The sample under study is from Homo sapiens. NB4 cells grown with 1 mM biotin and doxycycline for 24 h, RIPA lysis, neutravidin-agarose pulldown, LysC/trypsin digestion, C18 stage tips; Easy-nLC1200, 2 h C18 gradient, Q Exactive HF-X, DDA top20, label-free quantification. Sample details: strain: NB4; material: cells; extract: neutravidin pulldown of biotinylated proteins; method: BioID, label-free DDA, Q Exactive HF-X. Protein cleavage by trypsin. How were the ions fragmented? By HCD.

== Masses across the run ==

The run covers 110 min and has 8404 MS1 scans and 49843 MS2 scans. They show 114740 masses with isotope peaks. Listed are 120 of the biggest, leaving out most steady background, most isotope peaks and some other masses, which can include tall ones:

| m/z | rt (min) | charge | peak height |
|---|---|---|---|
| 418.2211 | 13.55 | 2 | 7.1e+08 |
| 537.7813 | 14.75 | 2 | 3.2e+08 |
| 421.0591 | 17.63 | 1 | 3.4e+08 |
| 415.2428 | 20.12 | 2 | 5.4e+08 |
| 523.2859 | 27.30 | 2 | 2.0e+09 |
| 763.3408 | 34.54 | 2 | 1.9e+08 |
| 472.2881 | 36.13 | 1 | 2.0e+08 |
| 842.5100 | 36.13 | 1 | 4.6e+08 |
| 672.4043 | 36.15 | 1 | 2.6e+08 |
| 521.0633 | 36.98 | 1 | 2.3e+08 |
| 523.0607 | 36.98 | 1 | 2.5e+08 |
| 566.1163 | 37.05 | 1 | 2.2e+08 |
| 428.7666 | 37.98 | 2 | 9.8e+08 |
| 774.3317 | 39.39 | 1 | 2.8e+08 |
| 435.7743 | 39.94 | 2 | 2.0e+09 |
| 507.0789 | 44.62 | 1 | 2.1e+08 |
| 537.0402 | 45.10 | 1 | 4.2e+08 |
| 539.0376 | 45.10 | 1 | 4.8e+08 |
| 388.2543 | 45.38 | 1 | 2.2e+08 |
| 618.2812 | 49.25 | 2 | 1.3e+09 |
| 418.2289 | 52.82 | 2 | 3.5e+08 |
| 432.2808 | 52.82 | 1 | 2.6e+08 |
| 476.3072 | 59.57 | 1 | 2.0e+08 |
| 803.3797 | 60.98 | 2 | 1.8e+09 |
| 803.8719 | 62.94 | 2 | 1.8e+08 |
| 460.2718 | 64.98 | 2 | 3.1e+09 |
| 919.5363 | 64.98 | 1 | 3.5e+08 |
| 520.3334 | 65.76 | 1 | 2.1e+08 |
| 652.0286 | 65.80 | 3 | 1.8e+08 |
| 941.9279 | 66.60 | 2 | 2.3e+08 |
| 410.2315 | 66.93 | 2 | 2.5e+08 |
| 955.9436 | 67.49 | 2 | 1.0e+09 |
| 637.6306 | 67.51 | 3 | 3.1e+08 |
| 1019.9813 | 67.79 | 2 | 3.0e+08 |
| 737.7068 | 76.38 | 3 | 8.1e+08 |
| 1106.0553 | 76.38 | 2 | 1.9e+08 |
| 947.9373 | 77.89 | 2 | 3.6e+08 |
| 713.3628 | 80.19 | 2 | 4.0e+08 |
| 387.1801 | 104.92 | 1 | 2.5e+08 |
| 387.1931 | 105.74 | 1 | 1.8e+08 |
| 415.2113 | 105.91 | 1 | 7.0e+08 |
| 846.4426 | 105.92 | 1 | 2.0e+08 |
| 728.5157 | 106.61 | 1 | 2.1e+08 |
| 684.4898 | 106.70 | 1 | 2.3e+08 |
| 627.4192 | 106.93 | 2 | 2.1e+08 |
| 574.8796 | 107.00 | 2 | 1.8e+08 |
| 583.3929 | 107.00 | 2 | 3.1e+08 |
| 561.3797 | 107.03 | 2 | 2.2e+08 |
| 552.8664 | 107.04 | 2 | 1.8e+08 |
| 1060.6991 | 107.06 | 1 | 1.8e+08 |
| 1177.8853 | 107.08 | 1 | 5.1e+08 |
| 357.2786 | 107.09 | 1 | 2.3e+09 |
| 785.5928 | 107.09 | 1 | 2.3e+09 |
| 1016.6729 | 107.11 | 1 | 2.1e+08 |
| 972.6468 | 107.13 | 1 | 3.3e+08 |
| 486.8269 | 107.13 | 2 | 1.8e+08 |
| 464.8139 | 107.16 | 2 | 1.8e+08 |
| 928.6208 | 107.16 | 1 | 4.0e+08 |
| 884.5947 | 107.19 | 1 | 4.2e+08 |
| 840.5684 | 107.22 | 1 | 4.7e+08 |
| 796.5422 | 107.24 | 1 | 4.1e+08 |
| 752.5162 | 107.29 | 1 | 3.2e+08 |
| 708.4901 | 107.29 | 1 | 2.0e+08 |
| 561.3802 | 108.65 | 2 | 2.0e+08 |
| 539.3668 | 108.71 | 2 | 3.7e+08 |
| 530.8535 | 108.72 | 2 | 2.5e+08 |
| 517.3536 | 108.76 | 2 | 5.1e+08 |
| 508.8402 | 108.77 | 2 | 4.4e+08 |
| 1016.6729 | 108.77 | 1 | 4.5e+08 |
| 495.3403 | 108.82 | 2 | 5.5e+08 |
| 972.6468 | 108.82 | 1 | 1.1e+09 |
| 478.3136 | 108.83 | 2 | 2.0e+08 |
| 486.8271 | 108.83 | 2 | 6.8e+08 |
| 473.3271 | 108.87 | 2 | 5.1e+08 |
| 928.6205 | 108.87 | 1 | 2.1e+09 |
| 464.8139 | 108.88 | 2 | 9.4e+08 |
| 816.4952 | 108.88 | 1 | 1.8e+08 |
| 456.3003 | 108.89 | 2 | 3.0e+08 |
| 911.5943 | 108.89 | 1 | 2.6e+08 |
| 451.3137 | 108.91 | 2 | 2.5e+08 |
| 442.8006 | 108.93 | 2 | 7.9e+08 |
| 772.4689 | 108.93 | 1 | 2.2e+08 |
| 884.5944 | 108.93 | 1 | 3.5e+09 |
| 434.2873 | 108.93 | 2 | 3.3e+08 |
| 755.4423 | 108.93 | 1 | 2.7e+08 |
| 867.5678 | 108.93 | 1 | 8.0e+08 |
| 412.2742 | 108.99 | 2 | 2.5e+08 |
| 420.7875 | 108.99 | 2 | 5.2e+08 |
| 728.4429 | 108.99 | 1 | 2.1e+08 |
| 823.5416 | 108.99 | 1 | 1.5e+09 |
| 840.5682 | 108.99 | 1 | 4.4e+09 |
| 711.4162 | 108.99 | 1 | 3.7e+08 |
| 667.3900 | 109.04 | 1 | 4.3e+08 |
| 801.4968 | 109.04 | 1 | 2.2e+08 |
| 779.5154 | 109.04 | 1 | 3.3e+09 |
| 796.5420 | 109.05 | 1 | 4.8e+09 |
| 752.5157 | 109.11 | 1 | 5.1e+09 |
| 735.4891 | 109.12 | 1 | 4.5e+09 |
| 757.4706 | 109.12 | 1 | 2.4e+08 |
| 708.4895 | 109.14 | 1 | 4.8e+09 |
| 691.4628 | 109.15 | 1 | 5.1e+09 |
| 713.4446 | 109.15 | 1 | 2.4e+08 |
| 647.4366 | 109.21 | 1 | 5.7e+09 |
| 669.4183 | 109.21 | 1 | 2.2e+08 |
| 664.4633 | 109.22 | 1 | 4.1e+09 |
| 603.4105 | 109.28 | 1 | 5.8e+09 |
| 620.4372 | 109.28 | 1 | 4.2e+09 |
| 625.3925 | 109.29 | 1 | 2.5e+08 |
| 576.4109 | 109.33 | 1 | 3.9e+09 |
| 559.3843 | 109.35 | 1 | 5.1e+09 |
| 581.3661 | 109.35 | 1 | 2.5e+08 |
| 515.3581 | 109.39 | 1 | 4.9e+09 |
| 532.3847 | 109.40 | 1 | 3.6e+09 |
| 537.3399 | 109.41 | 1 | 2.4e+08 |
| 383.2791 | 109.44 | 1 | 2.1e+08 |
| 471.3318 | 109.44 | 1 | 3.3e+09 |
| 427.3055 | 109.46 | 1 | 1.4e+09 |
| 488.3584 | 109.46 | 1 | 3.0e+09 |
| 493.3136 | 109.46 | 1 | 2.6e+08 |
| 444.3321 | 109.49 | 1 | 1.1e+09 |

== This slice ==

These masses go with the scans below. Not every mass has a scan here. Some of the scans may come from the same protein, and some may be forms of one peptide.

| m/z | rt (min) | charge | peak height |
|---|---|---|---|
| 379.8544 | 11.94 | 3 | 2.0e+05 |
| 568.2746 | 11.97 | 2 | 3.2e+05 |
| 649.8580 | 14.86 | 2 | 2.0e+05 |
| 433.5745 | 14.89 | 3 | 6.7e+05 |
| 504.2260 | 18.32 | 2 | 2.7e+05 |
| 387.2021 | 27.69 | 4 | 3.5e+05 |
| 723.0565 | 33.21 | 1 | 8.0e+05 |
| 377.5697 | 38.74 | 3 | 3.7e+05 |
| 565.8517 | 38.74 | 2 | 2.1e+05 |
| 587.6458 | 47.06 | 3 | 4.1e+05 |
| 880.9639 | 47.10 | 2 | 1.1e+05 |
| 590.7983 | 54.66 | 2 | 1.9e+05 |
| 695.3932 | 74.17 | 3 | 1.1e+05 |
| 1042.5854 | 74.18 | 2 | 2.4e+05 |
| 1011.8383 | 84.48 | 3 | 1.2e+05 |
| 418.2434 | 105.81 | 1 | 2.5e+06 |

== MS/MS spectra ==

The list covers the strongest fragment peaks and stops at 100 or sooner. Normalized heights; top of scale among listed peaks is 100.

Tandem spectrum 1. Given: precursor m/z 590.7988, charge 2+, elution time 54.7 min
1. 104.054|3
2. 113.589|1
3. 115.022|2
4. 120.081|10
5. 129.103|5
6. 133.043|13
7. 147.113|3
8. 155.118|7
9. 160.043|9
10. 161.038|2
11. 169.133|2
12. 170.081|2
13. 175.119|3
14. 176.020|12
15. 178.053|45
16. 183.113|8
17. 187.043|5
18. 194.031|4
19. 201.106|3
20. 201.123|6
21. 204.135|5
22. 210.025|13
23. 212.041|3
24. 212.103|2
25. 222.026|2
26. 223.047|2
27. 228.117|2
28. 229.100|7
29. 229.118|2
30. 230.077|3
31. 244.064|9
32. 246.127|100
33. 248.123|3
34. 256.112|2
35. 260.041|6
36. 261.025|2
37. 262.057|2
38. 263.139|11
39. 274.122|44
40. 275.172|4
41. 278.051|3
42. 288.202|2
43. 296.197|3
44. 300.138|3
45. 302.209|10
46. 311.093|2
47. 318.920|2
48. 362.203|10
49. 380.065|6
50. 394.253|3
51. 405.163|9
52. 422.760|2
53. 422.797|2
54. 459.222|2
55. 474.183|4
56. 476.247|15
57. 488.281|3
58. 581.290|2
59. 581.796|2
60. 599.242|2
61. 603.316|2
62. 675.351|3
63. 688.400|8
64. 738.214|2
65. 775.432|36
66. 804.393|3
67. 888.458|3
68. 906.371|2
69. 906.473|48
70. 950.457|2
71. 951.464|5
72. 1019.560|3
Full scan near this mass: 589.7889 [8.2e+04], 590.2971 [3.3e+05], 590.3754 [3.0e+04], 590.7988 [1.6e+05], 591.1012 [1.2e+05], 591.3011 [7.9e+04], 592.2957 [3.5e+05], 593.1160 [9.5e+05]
Possible identities:
- C[Carbamidomethyl]LMSVINSAGK with an M+1 precursor (0.99)
Protein: Protein lin-54 homolog (LIN54, Q6MZP7)
Assigned peaks:
104.054 → imm M
129.103 → y1-H2O
133.043 → a1
147.113 → y1
204.135 → y2
246.127 → a2
256.112 → b2-H2O
274.122 → b2
275.172 → y3
362.203 → y4
405.163 → b3
459.222 → y5-NH3
474.183 → b4-H2O
476.247 → y5
581.290 → p-H2O++
581.796 → p-H2O++ iso1
688.400 → y7
775.432 → y8
888.458 → y9-H2O
906.473 → y9
1019.560 → y10

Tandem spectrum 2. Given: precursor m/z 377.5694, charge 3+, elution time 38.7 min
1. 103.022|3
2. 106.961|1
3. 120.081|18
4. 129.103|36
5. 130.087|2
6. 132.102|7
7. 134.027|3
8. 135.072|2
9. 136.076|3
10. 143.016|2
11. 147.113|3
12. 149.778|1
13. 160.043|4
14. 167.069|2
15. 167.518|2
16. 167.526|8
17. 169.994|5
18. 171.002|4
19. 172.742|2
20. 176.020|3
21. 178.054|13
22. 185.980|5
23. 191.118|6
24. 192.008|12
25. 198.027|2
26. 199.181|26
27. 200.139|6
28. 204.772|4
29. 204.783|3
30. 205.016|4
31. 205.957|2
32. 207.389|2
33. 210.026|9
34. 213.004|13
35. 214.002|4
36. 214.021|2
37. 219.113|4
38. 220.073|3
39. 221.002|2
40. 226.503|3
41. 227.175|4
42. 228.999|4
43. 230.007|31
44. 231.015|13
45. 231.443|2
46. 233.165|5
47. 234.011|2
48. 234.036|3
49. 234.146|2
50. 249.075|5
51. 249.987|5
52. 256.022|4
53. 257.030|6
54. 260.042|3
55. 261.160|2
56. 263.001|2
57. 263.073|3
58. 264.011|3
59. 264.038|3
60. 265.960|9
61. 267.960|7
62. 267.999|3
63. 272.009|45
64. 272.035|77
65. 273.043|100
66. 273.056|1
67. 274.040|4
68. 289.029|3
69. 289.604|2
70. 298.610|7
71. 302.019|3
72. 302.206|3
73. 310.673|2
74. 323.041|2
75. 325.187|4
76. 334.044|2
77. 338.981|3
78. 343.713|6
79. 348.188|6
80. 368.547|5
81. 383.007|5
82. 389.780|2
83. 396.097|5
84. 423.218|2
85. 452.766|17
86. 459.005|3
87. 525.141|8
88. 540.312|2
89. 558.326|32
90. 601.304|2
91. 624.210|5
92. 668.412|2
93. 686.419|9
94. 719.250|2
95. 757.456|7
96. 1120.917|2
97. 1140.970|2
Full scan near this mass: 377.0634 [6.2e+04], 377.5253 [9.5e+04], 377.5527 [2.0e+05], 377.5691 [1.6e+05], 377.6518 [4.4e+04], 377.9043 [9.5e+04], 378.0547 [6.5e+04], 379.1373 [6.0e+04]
Possible identities:
- LIFAKPINSK (0.99)
Protein: Protein lin-54 homolog (LIN54, Q6MZP7)
Assigned peaks:
120.081 → imm F
129.103 → y1-H2O
130.087 → y1-NH3
147.113 → y1
199.181 → a2
227.175 → b2
234.146 → y2
343.713 → y6++
348.188 → y3
452.766 → y8++
540.312 → y5-H2O
558.326 → y5
668.412 → y6-H2O
686.419 → y6
757.456 → y7

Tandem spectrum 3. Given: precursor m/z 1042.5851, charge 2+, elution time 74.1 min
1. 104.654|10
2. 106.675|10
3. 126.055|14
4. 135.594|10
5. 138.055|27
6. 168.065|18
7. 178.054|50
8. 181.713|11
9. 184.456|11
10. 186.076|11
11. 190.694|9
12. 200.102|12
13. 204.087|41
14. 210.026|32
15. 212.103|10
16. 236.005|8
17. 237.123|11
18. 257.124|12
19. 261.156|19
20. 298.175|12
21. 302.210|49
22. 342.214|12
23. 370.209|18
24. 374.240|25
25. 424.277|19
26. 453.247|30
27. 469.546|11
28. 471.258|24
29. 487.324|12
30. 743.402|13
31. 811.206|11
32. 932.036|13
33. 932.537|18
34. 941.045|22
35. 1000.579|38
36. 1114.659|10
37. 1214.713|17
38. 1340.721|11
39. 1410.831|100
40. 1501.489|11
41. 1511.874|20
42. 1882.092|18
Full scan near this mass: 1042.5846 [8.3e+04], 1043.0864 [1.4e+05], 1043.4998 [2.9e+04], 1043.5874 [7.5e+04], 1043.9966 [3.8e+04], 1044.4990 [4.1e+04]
Possible identities:
- LGAQTPVTISANQIILNK with O-linked sugar of composition HexNAc1 (+203.079 Da) (unlocalised) (0.90)
Protein: Protein lin-54 homolog (LIN54, Q6MZP7)
Assigned peaks:
138.055 → ox HexNAc fragment
168.065 → ox HexNAc-2H2O
186.076 → ox HexNAc-H2O
200.102 → int. AQ
204.087 → ox HexNAc
257.124 → int. GAQ
261.156 → y2
298.175 → int. TPV
342.214 → a4
370.209 → b4
374.240 → y3
453.247 → b5-H2O
471.258 → b5
487.324 → y4
941.045 → Y0++
1000.579 → y9
1214.713 → y11
1410.831 → y13
1511.874 → y14

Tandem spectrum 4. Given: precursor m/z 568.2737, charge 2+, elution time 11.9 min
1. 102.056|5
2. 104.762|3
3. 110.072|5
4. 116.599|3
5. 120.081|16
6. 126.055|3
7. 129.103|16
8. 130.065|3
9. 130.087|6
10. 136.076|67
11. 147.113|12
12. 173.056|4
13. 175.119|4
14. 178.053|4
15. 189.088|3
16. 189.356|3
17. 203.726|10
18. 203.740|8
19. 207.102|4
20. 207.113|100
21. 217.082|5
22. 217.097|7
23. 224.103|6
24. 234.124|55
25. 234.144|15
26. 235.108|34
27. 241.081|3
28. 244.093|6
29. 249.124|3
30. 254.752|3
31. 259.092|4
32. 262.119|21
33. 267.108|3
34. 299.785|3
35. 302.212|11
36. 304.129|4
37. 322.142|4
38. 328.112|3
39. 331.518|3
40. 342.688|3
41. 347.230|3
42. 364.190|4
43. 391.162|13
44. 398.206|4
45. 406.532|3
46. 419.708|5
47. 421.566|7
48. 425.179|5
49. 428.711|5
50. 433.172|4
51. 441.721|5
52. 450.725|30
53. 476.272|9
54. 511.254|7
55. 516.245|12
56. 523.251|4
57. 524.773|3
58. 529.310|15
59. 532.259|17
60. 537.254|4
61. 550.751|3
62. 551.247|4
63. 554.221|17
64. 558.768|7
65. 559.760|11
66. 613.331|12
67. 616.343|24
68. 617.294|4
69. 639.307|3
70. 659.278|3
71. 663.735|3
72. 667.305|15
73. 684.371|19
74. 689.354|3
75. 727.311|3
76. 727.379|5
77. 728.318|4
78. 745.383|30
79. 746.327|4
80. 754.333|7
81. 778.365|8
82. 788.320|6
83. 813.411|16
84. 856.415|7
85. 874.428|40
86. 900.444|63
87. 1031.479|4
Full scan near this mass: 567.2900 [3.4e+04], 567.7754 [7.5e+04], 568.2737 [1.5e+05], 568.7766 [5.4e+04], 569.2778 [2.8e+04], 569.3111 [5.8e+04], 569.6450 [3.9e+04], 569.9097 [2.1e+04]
Possible identities:
- NFEESPERK (0.98)
Protein: Protein lin-54 homolog (LIN54, Q6MZP7)
Assigned peaks:
102.056 → imm E
120.081 → imm F
129.103 → y1-H2O
130.087 → y1-NH3
147.113 → y1
234.124 → a2
262.119 → b2
364.190 → y6-H2O++
391.162 → b3
428.711 → y7-H2O++
511.254 → y8++
529.310 → y4
559.760 → p-NH3++
616.343 → y5
727.379 → y6-H2O
745.383 → y6
856.415 → y7-H2O
874.428 → y7

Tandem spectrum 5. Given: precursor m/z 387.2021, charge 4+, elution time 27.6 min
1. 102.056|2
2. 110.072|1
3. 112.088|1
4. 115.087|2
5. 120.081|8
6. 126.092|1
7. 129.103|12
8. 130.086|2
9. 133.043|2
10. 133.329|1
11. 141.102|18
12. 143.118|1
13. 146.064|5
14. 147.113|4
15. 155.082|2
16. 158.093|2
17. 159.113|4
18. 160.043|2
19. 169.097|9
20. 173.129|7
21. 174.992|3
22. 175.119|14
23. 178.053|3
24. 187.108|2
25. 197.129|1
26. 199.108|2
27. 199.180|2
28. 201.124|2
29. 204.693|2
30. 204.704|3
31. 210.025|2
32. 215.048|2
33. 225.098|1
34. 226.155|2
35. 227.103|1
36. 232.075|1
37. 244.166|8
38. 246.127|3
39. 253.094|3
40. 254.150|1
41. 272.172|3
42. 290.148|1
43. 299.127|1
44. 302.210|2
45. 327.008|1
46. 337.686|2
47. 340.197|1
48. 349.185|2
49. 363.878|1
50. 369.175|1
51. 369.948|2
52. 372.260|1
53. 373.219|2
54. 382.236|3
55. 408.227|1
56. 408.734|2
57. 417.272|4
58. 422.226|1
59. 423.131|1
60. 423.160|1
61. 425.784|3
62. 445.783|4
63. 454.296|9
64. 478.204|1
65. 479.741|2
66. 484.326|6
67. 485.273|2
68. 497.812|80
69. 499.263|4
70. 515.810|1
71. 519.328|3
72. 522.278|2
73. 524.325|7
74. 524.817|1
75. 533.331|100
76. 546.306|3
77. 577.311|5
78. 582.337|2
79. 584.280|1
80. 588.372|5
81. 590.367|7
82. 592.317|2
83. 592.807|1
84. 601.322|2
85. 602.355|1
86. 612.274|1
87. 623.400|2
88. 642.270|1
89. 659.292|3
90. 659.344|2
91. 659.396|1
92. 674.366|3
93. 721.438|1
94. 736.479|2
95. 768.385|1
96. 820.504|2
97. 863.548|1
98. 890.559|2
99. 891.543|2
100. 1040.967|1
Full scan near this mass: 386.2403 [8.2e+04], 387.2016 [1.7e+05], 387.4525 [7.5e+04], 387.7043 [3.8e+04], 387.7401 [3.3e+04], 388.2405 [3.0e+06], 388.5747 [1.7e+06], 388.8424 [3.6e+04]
Possible identities:
- AC[Carbamidomethyl]LDRNPEAFKPK (0.90)
Protein: Protein lin-54 homolog (LIN54, Q6MZP7)
Assigned peaks:
102.056 → imm E
112.088 → imm R-NH3
120.081 → imm F
129.103 → y1-H2O
130.086 → y1-NH3
133.043 → imm C(cam)
147.113 → y1
226.155 → y2-H2O
232.075 → b2
244.166 → y2
372.260 → y3
408.734 → y7++
519.328 → y4
590.367 → y5
592.317 → y10-H2O++
592.807 → y10-NH3++
601.322 → y10++

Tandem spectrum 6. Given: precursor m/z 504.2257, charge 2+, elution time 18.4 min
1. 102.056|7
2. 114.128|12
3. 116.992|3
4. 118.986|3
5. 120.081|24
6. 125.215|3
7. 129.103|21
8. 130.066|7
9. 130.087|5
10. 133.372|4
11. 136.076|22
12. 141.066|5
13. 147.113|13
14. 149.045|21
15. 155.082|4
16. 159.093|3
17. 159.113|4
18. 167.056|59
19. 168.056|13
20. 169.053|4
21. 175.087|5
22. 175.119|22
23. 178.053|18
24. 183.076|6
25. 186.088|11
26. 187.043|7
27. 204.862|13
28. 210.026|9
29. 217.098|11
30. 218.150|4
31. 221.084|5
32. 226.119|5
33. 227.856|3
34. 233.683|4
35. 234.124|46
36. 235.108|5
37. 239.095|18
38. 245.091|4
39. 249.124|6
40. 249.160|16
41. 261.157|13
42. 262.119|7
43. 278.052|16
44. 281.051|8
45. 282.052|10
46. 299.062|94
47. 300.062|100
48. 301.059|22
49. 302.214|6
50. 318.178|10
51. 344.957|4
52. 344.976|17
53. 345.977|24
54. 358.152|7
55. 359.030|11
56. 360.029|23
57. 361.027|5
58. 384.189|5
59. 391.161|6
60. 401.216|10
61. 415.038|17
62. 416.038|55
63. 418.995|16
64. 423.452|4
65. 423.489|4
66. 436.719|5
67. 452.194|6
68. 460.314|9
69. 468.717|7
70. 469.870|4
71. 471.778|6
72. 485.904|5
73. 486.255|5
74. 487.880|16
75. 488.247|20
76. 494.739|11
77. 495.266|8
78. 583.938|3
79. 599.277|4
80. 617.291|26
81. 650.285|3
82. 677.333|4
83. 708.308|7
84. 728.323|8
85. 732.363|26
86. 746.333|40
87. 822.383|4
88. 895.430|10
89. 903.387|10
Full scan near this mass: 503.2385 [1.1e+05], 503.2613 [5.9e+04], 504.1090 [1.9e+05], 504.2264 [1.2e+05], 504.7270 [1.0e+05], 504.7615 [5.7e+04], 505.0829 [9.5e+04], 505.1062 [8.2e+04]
Compared with scan 4, the neutral mass is about 128.10 Da lighter. Recurring here: scan 4's b2 and b3. Shifted by that mass: that scan's y4 to 401.216 (y3 here), y5 to 488.247 (y4 here), y6 to 617.291 (y5 here), y7 to 746.333 (y6 here).
Possible identities:
- NFEESPER (0.99)
Protein: Protein lin-54 homolog (LIN54, Q6MZP7)
Assigned peaks:
102.056 → imm E
120.081 → imm F
175.119 → y1
234.124 → a2
245.091 → b2-NH3
262.119 → b2
384.189 → y3-NH3
391.161 → b3
401.216 → y3
488.247 → y4
599.277 → y5-H2O
617.291 → y5
728.323 → y6-H2O
746.333 → y6

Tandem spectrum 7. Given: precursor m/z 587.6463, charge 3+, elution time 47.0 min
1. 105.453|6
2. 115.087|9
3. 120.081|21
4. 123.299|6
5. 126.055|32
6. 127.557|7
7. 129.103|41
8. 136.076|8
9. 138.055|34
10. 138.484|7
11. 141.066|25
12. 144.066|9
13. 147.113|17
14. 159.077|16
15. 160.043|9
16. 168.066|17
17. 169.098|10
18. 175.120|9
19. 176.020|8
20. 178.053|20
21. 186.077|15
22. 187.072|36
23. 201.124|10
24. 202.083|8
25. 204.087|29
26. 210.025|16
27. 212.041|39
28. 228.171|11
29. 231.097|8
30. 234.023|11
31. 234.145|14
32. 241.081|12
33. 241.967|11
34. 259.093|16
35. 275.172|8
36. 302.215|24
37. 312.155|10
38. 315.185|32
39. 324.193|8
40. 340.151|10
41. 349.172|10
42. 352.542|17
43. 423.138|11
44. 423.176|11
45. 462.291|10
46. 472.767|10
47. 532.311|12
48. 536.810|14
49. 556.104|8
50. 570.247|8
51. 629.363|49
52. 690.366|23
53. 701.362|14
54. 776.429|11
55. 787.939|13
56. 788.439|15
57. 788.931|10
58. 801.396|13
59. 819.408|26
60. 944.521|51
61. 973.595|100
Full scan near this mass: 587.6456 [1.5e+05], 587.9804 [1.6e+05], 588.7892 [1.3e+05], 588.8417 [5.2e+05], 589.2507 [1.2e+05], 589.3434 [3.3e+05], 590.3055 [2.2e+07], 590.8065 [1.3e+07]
Possible identities:
- ADSNTTVKPAFPSGLQK (0.99)
Protein: Protein lin-54 homolog (LIN54, Q6MZP7)
Assigned peaks:
120.081 → imm F
129.103 → y1-H2O
147.113 → y1
159.077 → a2
187.072 → b2
275.172 → y2
315.185 → y6++
472.767 → y9++
532.311 → y5
536.810 → y10++
629.363 → y6
776.429 → y7
787.939 → y15++
788.439 → y15++ iso1
944.521 → y9

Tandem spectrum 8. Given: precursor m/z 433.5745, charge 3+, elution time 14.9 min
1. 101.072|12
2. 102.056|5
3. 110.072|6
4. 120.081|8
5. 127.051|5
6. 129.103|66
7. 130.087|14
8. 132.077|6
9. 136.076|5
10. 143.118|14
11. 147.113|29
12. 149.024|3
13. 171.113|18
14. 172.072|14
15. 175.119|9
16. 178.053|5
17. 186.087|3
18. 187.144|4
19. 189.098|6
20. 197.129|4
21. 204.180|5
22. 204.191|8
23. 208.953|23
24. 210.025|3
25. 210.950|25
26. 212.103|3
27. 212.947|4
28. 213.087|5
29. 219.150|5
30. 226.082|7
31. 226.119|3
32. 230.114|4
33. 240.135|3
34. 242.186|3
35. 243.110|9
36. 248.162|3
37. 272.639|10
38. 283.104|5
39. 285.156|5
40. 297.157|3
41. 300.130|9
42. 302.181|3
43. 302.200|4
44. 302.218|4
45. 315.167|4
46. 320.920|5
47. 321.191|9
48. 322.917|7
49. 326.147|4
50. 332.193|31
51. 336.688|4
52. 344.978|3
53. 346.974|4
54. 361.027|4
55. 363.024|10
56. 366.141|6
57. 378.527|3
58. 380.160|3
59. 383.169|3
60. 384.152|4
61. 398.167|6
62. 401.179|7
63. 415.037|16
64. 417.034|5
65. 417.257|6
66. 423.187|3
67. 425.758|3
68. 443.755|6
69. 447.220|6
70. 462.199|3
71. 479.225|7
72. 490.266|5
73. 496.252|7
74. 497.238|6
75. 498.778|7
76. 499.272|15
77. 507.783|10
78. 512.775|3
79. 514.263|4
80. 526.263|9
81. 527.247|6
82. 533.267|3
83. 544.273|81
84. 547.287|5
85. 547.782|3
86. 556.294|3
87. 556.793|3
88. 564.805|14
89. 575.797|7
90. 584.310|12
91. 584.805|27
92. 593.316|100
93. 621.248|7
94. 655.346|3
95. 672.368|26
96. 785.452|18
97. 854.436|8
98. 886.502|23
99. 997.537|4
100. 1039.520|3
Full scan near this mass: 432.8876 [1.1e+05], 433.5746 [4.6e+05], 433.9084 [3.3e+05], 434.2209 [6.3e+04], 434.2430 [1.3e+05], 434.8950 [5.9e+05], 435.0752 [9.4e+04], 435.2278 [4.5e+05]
Possible identities:
- LGNQTLKPDGQK (0.99)
Protein: Protein lin-54 homolog (LIN54, Q6MZP7)
Assigned peaks:
101.072 → imm Q
129.103 → y1-H2O
130.087 → y1-NH3
143.118 → a2
147.113 → y1
171.113 → b2
172.072 → int. GN
186.087 → int. GQ
212.103 → int. QT-H2O
213.087 → int. PD
230.114 → int. QT
242.186 → int. LK
243.110 → int. NQ
272.639 → y5++
285.156 → b3
300.130 → int. GNQ
315.167 → y3-NH3
332.193 → y3
336.688 → y6++
398.167 → int. PDGQ
401.179 → int. GNQT
443.755 → y8++
447.220 → y4
496.252 → b5-H2O
497.238 → b5-NH3
498.778 → y9-H2O++
499.272 → y9-NH3++
507.783 → y9++
512.775 → b10++
514.263 → b5
526.263 → y5-H2O
527.247 → y5-NH3
544.273 → y5
556.294 → y10-NH3++
556.793 → y10-NH3++ iso1
564.805 → y10++
584.310 → y11-H2O++
584.805 → y11-NH3++
593.316 → y11++
655.346 → y6-NH3
672.368 → y6
785.452 → y7
886.502 → y8
997.537 → y9-NH3

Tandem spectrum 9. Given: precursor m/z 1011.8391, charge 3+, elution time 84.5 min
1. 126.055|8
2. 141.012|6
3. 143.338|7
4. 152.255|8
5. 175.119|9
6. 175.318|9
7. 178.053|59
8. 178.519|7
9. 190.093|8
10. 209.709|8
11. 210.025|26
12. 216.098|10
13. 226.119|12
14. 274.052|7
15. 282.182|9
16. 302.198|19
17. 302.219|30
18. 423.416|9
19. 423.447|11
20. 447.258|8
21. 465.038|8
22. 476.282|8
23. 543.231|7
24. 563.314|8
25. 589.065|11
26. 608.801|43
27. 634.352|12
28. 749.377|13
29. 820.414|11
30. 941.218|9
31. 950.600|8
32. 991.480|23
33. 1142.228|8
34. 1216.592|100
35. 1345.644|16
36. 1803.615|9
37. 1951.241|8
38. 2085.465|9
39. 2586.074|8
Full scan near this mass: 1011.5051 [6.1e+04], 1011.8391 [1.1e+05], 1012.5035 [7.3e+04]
Possible identities:
- LSVFQQGVDQGLSLSQEPQGNADASSLTR with an M+1 precursor (0.90)
Protein: Centromere protein T (CENPT, Q96BT3)
Assigned peaks:
175.119 → y1
216.098 → int. SQ
226.119 → int. PQ
282.182 → b3-H2O
447.258 → b4
476.282 → y4
563.314 → y5
608.801 → y12++
634.352 → y6
749.377 → y7
820.414 → y8
991.480 → y10
1216.592 → y12
1345.644 → y13

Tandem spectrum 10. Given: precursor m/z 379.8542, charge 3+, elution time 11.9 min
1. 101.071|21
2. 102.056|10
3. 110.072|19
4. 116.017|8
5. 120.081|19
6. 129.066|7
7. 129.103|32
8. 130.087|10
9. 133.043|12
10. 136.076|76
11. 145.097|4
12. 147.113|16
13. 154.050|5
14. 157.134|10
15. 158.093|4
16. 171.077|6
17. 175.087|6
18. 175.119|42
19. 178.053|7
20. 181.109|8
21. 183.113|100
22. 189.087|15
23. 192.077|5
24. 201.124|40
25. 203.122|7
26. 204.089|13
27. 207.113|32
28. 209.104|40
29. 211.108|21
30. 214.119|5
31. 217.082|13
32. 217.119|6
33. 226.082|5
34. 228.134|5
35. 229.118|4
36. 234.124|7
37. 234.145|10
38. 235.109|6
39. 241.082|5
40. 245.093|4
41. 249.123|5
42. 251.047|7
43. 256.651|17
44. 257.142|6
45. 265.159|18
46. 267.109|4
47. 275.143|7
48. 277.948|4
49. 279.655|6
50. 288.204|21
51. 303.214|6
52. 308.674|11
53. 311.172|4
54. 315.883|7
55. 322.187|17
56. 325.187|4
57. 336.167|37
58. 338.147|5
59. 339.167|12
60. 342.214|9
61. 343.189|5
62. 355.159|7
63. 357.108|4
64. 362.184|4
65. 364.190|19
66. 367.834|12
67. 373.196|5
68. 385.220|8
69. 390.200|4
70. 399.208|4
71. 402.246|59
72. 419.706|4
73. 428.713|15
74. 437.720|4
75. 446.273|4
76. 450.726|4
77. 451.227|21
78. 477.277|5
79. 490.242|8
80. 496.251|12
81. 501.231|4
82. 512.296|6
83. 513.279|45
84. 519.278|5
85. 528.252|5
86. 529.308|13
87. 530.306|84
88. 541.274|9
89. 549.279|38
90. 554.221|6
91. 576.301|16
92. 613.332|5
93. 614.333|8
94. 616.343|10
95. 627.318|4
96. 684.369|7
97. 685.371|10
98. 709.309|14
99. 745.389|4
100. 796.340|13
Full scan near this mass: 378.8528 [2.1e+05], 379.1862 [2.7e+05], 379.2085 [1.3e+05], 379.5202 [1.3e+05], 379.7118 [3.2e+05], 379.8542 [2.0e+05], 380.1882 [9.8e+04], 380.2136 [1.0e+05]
Possible identities:
- NFEESPERK with an M+2 precursor (0.90)
Protein: Protein lin-54 homolog (LIN54, Q6MZP7)
Assigned peaks:
102.056 → imm E
120.081 → imm F
129.103 → y1-H2O
130.087 → y1-NH3
147.113 → y1
234.124 → a2
245.093 → b2-NH3
265.159 → y4++
303.214 → y2
308.674 → y5++
364.190 → y6-H2O++
373.196 → y6++
428.713 → y7-H2O++
437.720 → y7++
529.308 → y4
616.343 → y5
745.389 → y6

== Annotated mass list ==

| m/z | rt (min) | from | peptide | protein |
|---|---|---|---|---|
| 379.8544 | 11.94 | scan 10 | NFEESPERK with an M+2 precursor | LIN54 |
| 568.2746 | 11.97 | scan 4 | NFEESPERK | LIN54 |
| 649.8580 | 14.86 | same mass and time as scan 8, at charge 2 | LGNQTLKPDGQK | LIN54 |
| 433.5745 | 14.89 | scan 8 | LGNQTLKPDGQK | LIN54 |
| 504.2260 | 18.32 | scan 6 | NFEESPER | LIN54 |
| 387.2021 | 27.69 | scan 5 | AC[Carbamidomethyl]LDRNPEAFKPK | LIN54 |
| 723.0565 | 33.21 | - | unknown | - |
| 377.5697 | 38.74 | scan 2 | LIFAKPINSK | LIN54 |
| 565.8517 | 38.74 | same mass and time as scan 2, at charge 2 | LIFAKPINSK | LIN54 |
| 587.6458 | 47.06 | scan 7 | ADSNTTVKPAFPSGLQK | LIN54 |
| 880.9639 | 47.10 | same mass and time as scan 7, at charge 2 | ADSNTTVKPAFPSGLQK | LIN54 |
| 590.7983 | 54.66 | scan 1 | C[Carbamidomethyl]LMSVINSAGK with an M+1 precursor | LIN54 |
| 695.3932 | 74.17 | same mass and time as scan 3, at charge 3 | LGAQTPVTISANQIILNK with O-linked sugar of composition HexNAc1 (+203.079 Da); the site is not settled | LIN54 |
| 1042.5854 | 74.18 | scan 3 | LGAQTPVTISANQIILNK with O-linked sugar of composition HexNAc1 (+203.079 Da) (unlocalised) | LIN54 |
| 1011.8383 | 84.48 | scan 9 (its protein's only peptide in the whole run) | LSVFQQGVDQGLSLSQEPQGNADASSLTR with an M+1 precursor | CENPT (rests on one peptide) |
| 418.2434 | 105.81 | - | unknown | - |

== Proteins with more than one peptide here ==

- Scans 1, 2, 3, 4, 5, 6, 7, 8 and 10: 8 peptides of Protein lin-54 homolog (LIN54, Q6MZP7). These scans cover residues 85-119, 128-139, 245-254, 570-582, 631-639 and 729-739 of its 749 residues.